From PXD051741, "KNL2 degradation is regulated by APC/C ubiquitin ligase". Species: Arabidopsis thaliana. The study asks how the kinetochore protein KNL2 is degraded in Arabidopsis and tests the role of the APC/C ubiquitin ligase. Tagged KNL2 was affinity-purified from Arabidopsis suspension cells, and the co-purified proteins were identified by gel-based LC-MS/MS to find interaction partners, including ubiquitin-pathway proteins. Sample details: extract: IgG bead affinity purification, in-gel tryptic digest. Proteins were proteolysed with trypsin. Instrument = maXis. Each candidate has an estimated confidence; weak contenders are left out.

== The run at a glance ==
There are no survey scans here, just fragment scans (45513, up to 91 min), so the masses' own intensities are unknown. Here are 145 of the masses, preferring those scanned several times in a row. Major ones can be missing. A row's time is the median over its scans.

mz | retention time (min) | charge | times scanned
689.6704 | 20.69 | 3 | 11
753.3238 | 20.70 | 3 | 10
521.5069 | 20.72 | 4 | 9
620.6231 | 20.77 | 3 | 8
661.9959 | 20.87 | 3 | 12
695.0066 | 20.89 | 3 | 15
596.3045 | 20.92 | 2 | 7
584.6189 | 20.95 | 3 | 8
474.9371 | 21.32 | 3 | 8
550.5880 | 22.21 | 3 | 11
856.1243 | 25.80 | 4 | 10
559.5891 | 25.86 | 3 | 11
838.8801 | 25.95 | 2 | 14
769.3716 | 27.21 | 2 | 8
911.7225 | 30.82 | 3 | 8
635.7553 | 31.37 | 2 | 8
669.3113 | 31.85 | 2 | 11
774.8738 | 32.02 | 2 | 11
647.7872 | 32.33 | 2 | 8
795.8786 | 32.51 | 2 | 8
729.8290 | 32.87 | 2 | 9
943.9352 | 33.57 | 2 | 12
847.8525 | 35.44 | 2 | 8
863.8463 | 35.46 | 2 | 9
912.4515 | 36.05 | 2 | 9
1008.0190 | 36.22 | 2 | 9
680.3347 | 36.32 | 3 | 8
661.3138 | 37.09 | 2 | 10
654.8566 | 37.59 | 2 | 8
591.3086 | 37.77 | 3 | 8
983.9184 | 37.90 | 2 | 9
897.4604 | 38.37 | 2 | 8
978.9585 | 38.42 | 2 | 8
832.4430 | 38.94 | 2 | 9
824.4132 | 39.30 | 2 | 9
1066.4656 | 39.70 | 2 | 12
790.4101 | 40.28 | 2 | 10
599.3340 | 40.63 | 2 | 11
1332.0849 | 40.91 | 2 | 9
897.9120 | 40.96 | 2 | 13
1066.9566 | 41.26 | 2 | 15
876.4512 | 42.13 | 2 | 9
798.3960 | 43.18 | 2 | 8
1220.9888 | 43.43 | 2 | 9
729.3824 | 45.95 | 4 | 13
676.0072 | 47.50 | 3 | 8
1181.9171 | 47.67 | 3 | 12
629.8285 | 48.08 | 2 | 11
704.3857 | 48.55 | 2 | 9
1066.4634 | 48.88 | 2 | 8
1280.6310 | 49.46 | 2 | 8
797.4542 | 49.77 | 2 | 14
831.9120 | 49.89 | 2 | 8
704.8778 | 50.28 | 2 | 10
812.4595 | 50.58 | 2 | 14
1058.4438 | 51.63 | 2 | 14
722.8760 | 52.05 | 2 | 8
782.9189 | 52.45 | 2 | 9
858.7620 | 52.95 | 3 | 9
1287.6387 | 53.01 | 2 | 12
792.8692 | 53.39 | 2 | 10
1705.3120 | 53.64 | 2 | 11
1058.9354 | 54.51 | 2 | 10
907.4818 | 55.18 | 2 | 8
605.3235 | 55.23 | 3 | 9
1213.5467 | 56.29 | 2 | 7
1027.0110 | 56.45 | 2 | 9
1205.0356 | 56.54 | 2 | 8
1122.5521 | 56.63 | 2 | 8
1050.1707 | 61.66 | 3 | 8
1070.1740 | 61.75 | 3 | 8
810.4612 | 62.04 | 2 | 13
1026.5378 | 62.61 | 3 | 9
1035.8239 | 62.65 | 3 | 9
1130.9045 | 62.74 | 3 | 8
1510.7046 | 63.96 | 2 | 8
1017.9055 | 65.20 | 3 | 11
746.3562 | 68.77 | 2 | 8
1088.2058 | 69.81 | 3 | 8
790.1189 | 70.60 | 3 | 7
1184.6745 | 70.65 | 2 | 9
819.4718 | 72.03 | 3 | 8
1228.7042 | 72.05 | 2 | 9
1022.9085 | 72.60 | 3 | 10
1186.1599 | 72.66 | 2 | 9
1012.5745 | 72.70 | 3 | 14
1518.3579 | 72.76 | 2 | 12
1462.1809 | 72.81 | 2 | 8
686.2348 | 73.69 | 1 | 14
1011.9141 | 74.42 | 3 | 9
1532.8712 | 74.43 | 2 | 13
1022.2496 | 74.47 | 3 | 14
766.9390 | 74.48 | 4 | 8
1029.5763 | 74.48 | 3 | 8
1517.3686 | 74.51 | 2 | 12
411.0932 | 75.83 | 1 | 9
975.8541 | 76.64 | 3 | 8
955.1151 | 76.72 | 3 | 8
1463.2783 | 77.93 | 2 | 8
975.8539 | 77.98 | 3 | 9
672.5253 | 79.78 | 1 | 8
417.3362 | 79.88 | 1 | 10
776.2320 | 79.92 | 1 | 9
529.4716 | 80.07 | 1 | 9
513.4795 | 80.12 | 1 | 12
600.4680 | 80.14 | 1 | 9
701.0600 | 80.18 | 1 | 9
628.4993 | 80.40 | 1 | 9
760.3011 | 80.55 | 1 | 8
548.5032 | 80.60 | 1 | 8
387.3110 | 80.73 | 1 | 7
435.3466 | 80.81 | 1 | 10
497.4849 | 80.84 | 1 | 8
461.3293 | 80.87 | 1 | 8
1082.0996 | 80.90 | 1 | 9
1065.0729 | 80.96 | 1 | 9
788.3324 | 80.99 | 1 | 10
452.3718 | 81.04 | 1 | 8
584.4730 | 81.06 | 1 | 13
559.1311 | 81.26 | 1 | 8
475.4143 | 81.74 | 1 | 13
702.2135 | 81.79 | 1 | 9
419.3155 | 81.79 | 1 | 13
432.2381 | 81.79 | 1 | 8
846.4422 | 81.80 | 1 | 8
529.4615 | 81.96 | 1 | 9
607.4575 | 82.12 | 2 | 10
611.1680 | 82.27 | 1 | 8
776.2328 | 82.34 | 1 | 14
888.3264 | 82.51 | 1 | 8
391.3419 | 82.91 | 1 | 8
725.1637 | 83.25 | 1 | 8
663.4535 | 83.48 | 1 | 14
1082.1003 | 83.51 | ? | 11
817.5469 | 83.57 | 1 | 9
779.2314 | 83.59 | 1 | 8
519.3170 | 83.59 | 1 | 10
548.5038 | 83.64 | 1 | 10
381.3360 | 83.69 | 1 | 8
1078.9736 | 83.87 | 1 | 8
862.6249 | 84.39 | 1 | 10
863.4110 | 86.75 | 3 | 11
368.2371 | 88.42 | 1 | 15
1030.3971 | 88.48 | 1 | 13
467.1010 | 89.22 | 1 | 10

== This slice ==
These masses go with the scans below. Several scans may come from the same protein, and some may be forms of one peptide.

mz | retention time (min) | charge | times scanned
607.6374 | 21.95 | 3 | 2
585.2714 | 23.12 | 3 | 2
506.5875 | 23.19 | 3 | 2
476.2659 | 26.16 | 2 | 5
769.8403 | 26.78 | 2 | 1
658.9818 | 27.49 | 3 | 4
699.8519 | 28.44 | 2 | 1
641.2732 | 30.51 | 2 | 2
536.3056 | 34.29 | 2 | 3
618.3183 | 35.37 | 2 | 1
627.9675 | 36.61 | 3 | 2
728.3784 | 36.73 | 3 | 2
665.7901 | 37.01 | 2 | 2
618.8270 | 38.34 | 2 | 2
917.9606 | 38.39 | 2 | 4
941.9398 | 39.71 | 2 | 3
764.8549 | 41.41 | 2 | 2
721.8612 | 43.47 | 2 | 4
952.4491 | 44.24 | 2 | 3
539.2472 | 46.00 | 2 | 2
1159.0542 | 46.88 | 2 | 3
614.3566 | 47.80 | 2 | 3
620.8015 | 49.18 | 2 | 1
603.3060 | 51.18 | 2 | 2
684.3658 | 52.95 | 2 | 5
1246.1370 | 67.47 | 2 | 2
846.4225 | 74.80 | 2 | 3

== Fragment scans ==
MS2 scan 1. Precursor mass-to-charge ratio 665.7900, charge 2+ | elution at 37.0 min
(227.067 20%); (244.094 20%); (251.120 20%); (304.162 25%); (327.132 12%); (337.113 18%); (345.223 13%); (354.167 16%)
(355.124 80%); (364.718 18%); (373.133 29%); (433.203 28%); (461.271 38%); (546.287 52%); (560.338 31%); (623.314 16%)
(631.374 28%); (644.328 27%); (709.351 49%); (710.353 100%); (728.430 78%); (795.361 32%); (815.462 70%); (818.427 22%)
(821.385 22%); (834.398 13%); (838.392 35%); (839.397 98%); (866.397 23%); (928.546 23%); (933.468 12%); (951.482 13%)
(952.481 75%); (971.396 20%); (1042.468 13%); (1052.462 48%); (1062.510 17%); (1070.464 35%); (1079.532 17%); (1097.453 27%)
Proposed peptide: MFGEAGDYDGIR
ID confidence: 90%
Ions assigned:
251.120	a2
345.223	y3
623.314	y5
795.361	y7
866.397	y8
1052.462	y10

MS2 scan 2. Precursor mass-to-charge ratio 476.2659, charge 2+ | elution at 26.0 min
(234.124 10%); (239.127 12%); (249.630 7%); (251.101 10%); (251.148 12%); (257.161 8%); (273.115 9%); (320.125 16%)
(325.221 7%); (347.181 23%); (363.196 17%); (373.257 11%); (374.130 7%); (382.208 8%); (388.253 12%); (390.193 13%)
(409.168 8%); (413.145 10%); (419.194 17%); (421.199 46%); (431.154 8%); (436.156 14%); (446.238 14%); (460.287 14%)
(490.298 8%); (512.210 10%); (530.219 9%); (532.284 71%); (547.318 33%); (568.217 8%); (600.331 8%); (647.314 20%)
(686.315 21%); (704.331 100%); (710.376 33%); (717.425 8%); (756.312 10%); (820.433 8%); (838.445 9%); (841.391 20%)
Proposed peptide: IQYSSVVR
ID confidence: 99%
Ions assigned:
257.161	y2-NH3
347.181	y6-NH3²⁺
373.257	y3
460.287	y4
547.318	y5
710.376	y6
820.433	y7-H2O
838.445	y7

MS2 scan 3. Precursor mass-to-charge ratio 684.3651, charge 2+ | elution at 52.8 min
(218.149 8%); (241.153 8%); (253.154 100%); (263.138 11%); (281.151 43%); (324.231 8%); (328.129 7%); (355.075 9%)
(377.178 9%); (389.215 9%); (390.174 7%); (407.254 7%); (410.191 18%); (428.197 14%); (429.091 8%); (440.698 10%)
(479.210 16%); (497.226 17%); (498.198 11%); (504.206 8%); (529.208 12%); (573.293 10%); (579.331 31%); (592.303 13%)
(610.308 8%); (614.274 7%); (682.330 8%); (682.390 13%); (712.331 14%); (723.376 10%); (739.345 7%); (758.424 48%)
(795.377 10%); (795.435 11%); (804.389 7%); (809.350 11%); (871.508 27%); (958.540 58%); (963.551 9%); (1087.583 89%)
Proposed peptide: no confident match

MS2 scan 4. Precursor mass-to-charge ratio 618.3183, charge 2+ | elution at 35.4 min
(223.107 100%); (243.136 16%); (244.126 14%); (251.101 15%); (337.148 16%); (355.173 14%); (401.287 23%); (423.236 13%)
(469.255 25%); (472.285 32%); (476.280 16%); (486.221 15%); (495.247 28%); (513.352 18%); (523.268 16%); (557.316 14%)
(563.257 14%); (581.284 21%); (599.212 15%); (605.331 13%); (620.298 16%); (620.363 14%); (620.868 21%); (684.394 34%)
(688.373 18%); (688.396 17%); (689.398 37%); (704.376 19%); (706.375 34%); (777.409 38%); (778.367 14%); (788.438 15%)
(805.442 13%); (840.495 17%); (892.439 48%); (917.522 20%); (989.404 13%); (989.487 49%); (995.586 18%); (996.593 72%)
Proposed peptide: VFPDATESLTR
ID confidence: 99%
Ions assigned:
476.280	y4
495.247	y9²⁺
605.331	y5
688.373	y6-H2O
706.375	y6
777.409	y7
892.439	y8
989.487	y9

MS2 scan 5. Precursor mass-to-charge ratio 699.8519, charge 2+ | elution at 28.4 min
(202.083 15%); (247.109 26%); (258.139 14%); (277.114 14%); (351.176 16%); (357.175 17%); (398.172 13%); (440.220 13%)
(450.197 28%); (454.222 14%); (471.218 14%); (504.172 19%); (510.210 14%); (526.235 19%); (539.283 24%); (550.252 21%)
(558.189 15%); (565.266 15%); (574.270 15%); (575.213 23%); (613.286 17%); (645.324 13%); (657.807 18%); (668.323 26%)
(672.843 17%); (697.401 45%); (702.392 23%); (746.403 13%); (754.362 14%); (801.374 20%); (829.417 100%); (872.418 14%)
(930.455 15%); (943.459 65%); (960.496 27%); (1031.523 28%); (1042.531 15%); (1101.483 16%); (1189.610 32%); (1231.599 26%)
Proposed peptide: DLQVNPSPSAQSR
ID confidence: 90%
Ions assigned:
357.175	b3
471.218	int(PSAQS)
645.324	y6
754.362	b7
829.417	y8
943.459	y9
1042.531	y10

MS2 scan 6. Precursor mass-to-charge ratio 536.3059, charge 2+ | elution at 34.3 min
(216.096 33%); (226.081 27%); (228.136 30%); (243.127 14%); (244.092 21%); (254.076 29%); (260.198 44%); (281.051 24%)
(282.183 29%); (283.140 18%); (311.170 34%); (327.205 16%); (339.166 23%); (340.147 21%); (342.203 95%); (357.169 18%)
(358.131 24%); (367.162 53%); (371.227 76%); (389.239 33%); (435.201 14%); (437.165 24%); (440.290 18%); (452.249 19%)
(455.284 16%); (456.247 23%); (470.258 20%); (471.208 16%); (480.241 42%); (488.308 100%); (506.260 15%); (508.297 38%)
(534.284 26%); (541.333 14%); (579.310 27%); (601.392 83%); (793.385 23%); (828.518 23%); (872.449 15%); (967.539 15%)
Proposed peptide: NEGGIIVEIK
ID confidence: 99%
Ions assigned:
216.096	a2
226.081	b2-H2O
228.136	int(GGI)
244.092	b2
260.198	y2
342.203	int(IVE)
358.131	b4
371.227	y3-H2O
389.239	y3
455.284	int(IIVE)
488.308	y4
601.392	y5
828.518	y8

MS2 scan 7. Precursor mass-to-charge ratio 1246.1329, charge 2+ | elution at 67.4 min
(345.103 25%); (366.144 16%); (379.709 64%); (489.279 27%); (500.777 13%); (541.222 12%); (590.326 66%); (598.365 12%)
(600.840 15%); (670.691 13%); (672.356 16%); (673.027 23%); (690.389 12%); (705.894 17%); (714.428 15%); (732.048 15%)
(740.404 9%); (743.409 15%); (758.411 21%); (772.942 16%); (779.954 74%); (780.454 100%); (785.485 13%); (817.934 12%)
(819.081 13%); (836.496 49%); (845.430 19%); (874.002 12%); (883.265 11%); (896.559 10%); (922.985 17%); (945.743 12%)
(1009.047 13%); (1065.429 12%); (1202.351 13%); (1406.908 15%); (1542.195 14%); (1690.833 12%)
Proposed peptide: none found

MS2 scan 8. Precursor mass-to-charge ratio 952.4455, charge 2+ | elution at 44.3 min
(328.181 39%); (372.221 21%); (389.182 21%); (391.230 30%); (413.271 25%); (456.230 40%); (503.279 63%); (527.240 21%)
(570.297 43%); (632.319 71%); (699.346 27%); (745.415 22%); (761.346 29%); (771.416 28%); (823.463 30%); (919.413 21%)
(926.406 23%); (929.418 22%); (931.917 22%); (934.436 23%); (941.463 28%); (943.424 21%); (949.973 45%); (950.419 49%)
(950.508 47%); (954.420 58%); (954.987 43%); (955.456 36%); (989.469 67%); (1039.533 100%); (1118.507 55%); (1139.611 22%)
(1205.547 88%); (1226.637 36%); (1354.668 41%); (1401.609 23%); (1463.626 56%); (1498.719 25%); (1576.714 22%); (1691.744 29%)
Proposed peptide: VIDLEESEDEIEDIQK
ID confidence: 90%
Ions assigned:
328.181	b3
503.279	y4
570.297	b5
632.319	y5
699.346	b6
745.415	y6
943.424	prec-H2O²⁺
989.469	y8
1118.507	y9
1205.547	y10
1401.609	b12
1463.626	y12
1576.714	y13
1691.744	y14

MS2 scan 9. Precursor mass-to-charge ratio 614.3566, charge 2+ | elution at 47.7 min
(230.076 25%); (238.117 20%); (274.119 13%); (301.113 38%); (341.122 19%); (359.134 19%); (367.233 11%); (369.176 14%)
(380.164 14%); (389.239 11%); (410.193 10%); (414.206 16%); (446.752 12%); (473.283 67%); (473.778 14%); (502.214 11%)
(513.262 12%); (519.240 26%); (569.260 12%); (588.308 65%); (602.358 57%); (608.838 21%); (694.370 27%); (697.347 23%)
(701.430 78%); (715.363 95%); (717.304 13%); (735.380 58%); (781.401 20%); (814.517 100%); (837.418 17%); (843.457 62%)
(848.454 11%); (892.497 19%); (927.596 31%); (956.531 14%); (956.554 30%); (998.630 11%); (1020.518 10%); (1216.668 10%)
Proposed peptide: DNALLVLNSLR
ID confidence: 99%
Ions assigned:
230.076	b2
301.113	b3
602.358	y5
701.430	y6
814.517	y7
927.596	y8
998.630	y9

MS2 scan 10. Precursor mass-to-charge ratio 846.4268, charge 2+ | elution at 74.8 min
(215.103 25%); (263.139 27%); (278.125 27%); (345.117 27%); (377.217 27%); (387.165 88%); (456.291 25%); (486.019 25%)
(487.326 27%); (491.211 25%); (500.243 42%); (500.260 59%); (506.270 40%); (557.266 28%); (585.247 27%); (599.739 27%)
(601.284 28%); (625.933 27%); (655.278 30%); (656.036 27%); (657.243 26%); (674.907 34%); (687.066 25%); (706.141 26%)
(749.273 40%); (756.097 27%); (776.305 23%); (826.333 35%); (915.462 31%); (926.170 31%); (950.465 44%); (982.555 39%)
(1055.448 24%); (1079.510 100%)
Proposed peptide: (-17.03)-QFQLIEEMALEMVK
ID confidence: 90%
Ions assigned:
377.217	y3
387.165	b3
500.243	b4
506.270	y4
950.465	y8
1079.510	y9

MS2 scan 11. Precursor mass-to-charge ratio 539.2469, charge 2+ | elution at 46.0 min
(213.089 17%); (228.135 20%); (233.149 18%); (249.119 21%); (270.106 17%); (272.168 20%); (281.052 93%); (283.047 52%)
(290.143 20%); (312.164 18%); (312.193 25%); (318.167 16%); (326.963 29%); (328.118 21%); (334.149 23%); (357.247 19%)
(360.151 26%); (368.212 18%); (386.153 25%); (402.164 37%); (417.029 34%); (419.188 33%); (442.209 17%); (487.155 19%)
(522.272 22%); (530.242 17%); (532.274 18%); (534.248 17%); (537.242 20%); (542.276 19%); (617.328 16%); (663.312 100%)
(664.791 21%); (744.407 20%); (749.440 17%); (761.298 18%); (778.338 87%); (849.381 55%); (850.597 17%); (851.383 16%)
Proposed peptide: DLADMLEDR
ID confidence: 99%
Ions assigned:
290.143	y2
402.164	y3-NH3
419.188	y3
530.242	prec-H2O²⁺
532.274	y4
663.312	y5
778.338	y6
849.381	y7

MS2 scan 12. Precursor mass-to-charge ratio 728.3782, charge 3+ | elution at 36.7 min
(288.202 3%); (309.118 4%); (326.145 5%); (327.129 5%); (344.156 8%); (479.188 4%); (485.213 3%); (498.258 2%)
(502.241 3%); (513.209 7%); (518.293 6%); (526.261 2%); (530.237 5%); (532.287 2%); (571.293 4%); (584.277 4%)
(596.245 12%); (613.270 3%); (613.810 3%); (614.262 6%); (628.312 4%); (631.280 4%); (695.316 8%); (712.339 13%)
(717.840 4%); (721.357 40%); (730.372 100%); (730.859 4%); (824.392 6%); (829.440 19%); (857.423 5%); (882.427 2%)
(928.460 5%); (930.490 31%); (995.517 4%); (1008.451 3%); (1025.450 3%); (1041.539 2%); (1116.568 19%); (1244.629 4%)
Proposed peptide: RQEELPELFLAQTGTGTHR
ID confidence: 90%
Ions assigned:
498.258	b8²⁺
571.293	y5
628.312	y6
712.339	y7-NH3
857.423	y8
882.427	b7
928.460	y9
995.517	b8
1041.539	y10

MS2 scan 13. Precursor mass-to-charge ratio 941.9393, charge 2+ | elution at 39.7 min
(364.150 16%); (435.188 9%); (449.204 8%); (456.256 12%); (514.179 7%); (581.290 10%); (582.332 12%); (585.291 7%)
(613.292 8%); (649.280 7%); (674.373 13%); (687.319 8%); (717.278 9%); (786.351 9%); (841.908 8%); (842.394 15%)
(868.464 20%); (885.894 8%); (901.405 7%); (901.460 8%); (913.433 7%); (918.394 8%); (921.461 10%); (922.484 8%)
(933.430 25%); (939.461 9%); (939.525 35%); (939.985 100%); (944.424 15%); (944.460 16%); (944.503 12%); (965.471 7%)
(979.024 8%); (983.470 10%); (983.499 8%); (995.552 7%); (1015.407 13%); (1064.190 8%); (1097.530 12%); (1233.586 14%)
Proposed peptide: AEYAVDHNN(+0.98)GTGALFFR
ID confidence: 85%
Runners-up: another sequence or form 15%
Ions assigned:
364.150	b3
435.188	b4
449.204	int(YAVD)
582.332	y4
649.280	b6
786.351	b7
841.908	y15²⁺
868.464	y8
933.430	prec-NH3²⁺
965.471	y9-H2O
983.499	y9
1015.407	b9
1097.530	y10

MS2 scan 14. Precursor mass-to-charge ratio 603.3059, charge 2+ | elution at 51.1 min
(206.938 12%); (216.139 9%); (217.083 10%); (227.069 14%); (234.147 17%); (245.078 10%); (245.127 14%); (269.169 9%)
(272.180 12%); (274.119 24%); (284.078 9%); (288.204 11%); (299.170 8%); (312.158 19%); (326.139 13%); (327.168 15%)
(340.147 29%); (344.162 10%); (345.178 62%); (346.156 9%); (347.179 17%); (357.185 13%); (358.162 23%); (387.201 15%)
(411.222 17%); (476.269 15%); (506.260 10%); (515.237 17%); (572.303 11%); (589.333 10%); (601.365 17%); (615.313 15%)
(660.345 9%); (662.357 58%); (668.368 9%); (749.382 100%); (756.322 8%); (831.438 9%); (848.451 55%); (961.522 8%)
Proposed peptide: EDLVSWLESK
ID confidence: 99%
Ions assigned:
217.083	a2
227.069	b2-H2O
234.147	y2
245.078	b2
274.119	int(SW)
340.147	b3-H2O
345.178	y3-H2O
346.156	y3-NH3
358.162	b3
387.201	int(SWL)
476.269	y4
662.357	y5
749.382	y6
831.438	y7-NH3
848.451	y7
961.522	y8

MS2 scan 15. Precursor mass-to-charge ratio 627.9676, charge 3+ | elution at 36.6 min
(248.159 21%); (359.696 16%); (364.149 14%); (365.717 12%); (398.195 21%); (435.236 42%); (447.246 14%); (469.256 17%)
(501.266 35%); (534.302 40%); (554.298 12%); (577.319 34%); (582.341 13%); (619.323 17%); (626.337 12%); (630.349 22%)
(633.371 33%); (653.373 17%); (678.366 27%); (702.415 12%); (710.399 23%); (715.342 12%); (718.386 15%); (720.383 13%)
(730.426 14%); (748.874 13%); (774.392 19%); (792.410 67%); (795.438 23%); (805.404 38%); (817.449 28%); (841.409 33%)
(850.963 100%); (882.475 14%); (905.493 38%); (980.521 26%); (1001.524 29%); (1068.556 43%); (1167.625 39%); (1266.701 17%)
Against scan 13, this peptide measures about 0.98 Da lighter. Recurring here: scan 13's b3 and y4. Shifted by that mass, divided by the ion's charge: scan 13's y15²⁺ to 841.409.
Proposed peptide: AEYAVDHNNGTGALFFR
ID confidence: 90%
Ions assigned:
364.149	b3
469.256	y3
582.341	y4
653.373	y5
710.399	y6
841.409	y15²⁺

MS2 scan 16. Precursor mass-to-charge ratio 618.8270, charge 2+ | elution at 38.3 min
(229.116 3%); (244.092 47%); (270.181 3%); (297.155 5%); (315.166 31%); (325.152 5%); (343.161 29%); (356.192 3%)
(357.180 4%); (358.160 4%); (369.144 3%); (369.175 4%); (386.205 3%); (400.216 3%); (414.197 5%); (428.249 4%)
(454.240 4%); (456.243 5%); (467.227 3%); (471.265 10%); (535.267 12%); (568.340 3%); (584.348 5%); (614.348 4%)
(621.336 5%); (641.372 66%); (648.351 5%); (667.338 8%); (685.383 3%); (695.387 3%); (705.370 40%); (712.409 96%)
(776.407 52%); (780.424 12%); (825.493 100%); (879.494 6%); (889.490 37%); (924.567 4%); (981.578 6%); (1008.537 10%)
Proposed peptide: VEEVLSLYER
ID confidence: 90%
Ions assigned:
229.116	b2
358.160	b3
467.227	y3
667.338	y5
780.424	y6
879.494	y7
1008.537	y8

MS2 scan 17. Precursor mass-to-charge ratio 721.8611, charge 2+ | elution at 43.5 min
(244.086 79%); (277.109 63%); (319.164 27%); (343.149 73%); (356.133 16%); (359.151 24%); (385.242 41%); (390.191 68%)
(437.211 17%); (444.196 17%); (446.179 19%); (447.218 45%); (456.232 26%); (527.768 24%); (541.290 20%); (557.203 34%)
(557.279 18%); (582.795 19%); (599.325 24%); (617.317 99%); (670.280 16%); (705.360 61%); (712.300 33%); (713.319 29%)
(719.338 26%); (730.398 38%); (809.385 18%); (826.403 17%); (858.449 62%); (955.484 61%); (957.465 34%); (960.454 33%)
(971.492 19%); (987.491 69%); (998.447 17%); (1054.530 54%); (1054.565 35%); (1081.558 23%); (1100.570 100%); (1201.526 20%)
Proposed peptide: none found

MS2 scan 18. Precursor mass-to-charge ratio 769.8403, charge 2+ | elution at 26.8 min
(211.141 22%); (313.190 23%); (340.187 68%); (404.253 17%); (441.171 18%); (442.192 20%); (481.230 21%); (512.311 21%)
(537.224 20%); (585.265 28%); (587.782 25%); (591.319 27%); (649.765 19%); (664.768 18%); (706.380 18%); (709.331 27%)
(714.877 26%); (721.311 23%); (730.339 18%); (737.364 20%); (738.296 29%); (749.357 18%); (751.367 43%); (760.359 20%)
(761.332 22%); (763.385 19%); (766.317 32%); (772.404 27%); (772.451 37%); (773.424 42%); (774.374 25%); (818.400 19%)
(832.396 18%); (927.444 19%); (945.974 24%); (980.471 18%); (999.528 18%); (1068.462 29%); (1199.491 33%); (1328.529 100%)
Proposed peptide: PIEMDSDMTDKEK
ID confidence: 99%
Ions assigned:
211.141	b2
340.187	b3
404.253	y3
664.768	y11²⁺
721.311	y12²⁺
751.367	y6
761.332	prec-NH3²⁺
1068.462	y9
1199.491	y10
1328.529	y11

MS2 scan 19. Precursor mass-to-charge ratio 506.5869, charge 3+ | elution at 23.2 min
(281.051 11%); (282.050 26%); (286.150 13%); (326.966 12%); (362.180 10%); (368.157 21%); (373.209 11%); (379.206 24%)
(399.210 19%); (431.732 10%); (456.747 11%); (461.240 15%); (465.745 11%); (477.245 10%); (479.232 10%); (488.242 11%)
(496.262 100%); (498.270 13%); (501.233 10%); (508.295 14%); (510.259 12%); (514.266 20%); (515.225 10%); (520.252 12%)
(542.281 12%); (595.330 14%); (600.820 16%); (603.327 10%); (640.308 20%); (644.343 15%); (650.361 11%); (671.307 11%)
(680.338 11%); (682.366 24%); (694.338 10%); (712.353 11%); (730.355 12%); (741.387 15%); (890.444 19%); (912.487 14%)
Proposed peptide: IFTHEIHSSYAGR
ID confidence: 90%
Ions assigned:
286.150	y3-NH3
510.259	y9²⁺
640.308	y6
741.387	b6
890.444	y8

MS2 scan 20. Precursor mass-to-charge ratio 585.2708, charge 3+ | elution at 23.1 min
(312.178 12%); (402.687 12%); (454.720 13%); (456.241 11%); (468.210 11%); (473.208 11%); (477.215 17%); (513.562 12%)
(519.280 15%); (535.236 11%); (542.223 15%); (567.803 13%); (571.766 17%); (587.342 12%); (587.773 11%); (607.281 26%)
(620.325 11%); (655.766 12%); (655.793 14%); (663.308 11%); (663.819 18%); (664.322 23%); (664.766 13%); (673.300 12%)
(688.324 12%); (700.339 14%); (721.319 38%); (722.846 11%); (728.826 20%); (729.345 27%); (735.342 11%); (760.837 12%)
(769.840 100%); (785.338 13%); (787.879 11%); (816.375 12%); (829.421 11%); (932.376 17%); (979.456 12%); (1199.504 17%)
Against scan 18, this peptide measures about 215.12 Da heavier. The peaks in common include scan 18's y10, y11²⁺ and y12²⁺.
Proposed peptide: SKPIEMDSDMTDKEK
ID confidence: 99%
Ions assigned:
468.210	y8-H2O²⁺
477.215	y8²⁺
513.562	y13³⁺
519.280	y4
620.325	y5
655.766	y11-H2O²⁺
664.766	y11²⁺
721.319	y12²⁺
760.837	y13-H2O²⁺
769.840	y13²⁺
1199.504	y10

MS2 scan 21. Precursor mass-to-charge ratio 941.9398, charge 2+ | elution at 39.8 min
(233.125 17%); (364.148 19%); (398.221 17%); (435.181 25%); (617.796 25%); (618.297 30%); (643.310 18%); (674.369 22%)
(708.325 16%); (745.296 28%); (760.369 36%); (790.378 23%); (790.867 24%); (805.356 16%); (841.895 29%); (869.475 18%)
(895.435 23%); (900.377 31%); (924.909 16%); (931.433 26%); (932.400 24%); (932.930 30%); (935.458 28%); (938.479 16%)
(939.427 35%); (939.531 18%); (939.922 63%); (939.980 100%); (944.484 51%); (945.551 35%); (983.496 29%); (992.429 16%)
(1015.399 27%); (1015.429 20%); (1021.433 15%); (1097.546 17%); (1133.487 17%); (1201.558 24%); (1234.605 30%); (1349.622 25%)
The same precursor as scan 13 and at about the same time. Recurring here: that scan's b3, b4, b9, y9, y10 and y15²⁺.
Proposed peptide: AEYAVDHNN(+0.98)GTGALFFR
ID confidence: 90%
Ions assigned:
364.148	b3
435.181	b4
617.796	y11²⁺
618.297	y11²⁺ isotope
760.369	y14²⁺
841.895	y15²⁺
900.377	b8
932.930	prec-H2O²⁺
983.496	y9
1015.399	b9
1097.546	y10
1234.605	y11
1349.622	y12

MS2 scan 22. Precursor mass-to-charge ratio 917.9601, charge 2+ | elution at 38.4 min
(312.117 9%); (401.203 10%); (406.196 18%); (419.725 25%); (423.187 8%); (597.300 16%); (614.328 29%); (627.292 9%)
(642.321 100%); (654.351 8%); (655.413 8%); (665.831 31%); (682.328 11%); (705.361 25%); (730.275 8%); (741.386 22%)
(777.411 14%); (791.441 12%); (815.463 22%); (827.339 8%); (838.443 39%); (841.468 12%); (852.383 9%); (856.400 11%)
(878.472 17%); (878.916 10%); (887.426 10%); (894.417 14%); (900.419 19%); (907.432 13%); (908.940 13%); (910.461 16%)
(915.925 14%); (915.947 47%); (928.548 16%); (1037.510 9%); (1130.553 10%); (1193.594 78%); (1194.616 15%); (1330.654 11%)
Proposed peptide: LEYVHPYLDGVYNPR
ID confidence: 90%
Ions assigned:
406.196	b3
597.300	y10²⁺
614.328	a5
642.321	b5
665.831	y11²⁺
705.361	y6
1130.553	b9
1193.594	y10
1330.654	y11

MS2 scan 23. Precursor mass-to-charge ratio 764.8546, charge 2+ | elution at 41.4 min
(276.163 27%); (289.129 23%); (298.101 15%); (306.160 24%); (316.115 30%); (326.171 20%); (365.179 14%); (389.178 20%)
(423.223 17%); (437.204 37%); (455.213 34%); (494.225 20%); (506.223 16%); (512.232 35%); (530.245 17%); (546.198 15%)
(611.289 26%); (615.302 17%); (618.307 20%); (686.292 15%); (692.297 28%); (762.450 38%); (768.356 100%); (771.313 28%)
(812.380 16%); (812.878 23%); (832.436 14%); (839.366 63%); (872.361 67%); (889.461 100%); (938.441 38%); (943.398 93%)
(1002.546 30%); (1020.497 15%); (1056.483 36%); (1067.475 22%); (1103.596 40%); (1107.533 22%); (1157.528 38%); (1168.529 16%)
Proposed peptide: ELETLATC(+57.02)GMFEK
ID confidence: 99%
Ions assigned:
423.223	y3
455.213	b4-H2O
611.289	y5
771.313	y6
872.361	y7
943.398	y8
1056.483	y9
1157.528	y10

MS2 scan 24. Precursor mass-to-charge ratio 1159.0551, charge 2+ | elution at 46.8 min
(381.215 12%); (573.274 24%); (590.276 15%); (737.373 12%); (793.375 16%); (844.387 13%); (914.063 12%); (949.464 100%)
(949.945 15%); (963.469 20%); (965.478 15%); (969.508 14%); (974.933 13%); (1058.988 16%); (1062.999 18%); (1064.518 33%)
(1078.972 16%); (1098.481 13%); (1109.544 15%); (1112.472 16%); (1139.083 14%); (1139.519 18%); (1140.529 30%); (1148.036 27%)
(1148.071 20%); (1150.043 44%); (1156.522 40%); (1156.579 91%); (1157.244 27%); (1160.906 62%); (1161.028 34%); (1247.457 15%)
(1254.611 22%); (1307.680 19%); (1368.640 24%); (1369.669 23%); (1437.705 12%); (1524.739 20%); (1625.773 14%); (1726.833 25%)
Proposed peptide: SLM(+15.99)GSVTTSNFLNPQDDLSFK
ID confidence: 90%
Ions assigned:
381.215	y3
573.274	b6-H2O
793.375	b8
949.464	y8
1058.988	y19²⁺
1150.043	prec-H2O²⁺
1254.611	b12
1368.640	b13
1437.705	y12
1524.739	y13
1625.773	y14
1726.833	y15

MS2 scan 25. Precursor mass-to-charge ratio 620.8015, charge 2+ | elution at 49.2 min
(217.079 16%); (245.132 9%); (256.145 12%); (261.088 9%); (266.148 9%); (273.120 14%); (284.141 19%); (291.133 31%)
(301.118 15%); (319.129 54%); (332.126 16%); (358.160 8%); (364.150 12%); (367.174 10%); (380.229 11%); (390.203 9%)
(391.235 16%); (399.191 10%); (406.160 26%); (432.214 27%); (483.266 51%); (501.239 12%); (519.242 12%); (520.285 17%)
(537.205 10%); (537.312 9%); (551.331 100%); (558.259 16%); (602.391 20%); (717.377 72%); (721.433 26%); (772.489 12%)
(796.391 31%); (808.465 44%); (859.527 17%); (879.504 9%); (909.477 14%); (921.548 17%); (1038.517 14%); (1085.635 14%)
Proposed peptide: AMELFEEMLK
ID confidence: 90%
Ions assigned:
332.126	b3
391.235	y3
520.285	y4
796.391	y6
909.477	y7
1038.517	y8

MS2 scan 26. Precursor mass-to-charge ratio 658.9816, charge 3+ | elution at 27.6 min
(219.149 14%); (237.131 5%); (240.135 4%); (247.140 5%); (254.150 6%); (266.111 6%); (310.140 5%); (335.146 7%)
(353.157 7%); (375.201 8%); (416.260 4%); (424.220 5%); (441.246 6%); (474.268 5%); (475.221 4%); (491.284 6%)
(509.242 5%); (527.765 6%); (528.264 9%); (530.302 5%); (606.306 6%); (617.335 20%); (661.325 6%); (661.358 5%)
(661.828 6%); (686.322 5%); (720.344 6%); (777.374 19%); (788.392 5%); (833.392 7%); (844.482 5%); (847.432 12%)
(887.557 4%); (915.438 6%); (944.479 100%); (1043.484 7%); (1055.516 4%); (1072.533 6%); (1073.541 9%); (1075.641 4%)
Proposed peptide: NTHVYAFVEHGNDLGSSK
ID confidence: 90%
Ions assigned:
335.146	b3-H2O
353.157	b3
491.284	y5
606.306	y6
686.322	b6
720.344	y7
777.374	y8
833.392	b7
915.438	b8-NH3
1043.484	y10

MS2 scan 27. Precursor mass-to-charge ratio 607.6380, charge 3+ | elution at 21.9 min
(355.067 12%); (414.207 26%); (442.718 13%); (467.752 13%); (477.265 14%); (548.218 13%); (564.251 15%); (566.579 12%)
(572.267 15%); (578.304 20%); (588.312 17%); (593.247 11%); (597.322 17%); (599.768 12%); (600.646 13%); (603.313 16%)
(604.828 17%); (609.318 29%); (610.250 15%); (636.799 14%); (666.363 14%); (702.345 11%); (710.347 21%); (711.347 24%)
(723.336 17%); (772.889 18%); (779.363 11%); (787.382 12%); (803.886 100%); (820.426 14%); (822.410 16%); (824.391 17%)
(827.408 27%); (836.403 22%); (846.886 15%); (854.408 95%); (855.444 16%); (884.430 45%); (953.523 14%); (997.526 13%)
Proposed peptide: LTGQESHAIGPGM(+15.99)EHLK
ID confidence: 90%
Ions assigned:
414.207	y7²⁺
442.718	y8²⁺
603.313	y11²⁺
702.345	y13-H2O²⁺
711.347	y13²⁺
803.886	y15²⁺
820.426	y8-CH4SO
822.410	y16-CH4SO²⁺
824.391	b8
827.408	y7
854.408	y16²⁺
884.430	y8

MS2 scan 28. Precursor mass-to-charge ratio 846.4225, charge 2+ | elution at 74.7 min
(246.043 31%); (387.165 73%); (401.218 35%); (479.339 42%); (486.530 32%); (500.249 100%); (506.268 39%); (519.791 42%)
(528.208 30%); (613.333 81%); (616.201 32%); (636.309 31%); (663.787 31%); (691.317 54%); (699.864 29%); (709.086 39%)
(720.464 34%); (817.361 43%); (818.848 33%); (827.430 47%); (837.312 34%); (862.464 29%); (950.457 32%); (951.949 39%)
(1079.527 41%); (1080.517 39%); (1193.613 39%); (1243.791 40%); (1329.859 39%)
Same precursor as scan 10 and at about the same time. Shared peaks include scan 10's b3, b4, y4, y8 and y9.
Proposed peptide: (-17.03)-QFQLIEEMALEMVK
ID confidence: 90%
Ions assigned:
387.165	b3
500.249	b4
506.268	y4
613.333	b5
950.457	y8
1079.527	y9

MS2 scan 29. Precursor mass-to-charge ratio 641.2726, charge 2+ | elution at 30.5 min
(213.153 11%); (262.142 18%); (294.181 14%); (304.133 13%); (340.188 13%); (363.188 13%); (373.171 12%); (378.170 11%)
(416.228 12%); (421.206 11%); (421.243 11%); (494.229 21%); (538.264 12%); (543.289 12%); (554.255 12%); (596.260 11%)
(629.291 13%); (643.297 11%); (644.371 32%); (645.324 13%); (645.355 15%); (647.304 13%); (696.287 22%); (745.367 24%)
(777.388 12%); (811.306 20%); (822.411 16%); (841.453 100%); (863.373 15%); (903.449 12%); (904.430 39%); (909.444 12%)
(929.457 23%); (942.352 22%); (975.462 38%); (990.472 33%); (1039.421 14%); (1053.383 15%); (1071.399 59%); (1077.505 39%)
Relative to scan 18, this peptide measures about 257.14 Da lighter. Recurring here: that scan's b3. Shifted by that mass: scan 18's y6 to 494.229 (y4 here), y10 to 942.352 (y8 here), y11 to 1071.399 (y9 here).
Proposed peptide: PIEMDSDMTDK
ID confidence: 99%
Ions assigned:
262.142	y2
340.188	b3
363.188	y3
494.229	y4
696.287	y6
942.352	y8
1053.383	y9-H2O
1071.399	y9

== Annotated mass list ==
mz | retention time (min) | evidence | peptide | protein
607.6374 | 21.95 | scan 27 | LTGQESHAIGPGM(+15.99)EHLK | GC3
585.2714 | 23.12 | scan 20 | SKPIEMDSDMTDKEK | TOC75-3
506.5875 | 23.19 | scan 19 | IFTHEIHSSYAGR | Translation initiation factor eIF2B subunit epsilon (O64760)
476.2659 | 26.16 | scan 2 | IQYSSVVR | SSRP1
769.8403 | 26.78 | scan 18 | PIEMDSDMTDKEK | TOC75-3
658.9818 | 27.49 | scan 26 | NTHVYAFVEHGNDLGSSK | TOC75-3
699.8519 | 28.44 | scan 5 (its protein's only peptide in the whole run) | DLQVNPSPSAQSR | DCP5-L (rests on one peptide)
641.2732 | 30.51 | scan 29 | PIEMDSDMTDK | TOC75-3
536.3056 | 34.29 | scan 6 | NEGGIIVEIK | TOC75-3
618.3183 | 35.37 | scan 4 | VFPDATESLTR | GC3
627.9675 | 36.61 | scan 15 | AEYAVDHNNGTGALFFR | TOC75-3
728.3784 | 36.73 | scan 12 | RQEELPELFLAQTGTGTHR | At5g46580
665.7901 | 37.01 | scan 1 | MFGEAGDYDGIR | At5g46580
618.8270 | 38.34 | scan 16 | VEEVLSLYER | At5g46580
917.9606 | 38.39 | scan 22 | LEYVHPYLDGVYNPR | TOC75-3
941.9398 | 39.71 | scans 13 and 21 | AEYAVDHNN(+0.98)GTGALFFR | TOC75-3
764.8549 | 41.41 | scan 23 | ELETLATC(+57.02)GMFEK | TOC75-3
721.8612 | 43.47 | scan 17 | unassigned | -
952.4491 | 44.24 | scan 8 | VIDLEESEDEIEDIQK | non-specific serine/threonine protein kinase (Q9MAI7)
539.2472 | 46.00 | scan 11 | DLADMLEDR | GC3
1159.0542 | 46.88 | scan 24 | SLM(+15.99)GSVTTSNFLNPQDDLSFK | TOC75-3
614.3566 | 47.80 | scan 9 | DNALLVLNSLR | At5g46580
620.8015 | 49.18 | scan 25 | AMELFEEMLK | At5g46580
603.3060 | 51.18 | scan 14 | EDLVSWLESK | At5g46580
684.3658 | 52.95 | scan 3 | unassigned | -
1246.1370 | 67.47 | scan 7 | unassigned | -
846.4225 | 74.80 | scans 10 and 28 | (-17.03)-QFQLIEEMALEMVK | At5g46580

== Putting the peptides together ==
- Scans 1, 9, 10, 12, 14, 16, 25 and 28: 7 peptides of Pentatricopeptide repeat-containing protein At5g46580, chloroplastic (At5g46580, Q9LS25). These scans cover residues 154-164, 201-214, 272-281, 300-311, 451-460, 641-659 and 693-702 of its 711 residues.
- Scans 4, 11 and 27: 3 peptides of Golgin candidate 3 (GC3, Q84WU4). These scans cover residues 181-189, 264-280 and 315-325 of its 712 residues.
- Scans 6, 13, 15, 18, 20, 21, 22, 23, 24, 26 and 29: 9 peptides of Protein TOC75-3, chloroplastic (TOC75-3, Q9STE8). These scans cover residues 212-224, 265-279, 435-444, 493-528, 750-767 and 797-813 of its 818 residues.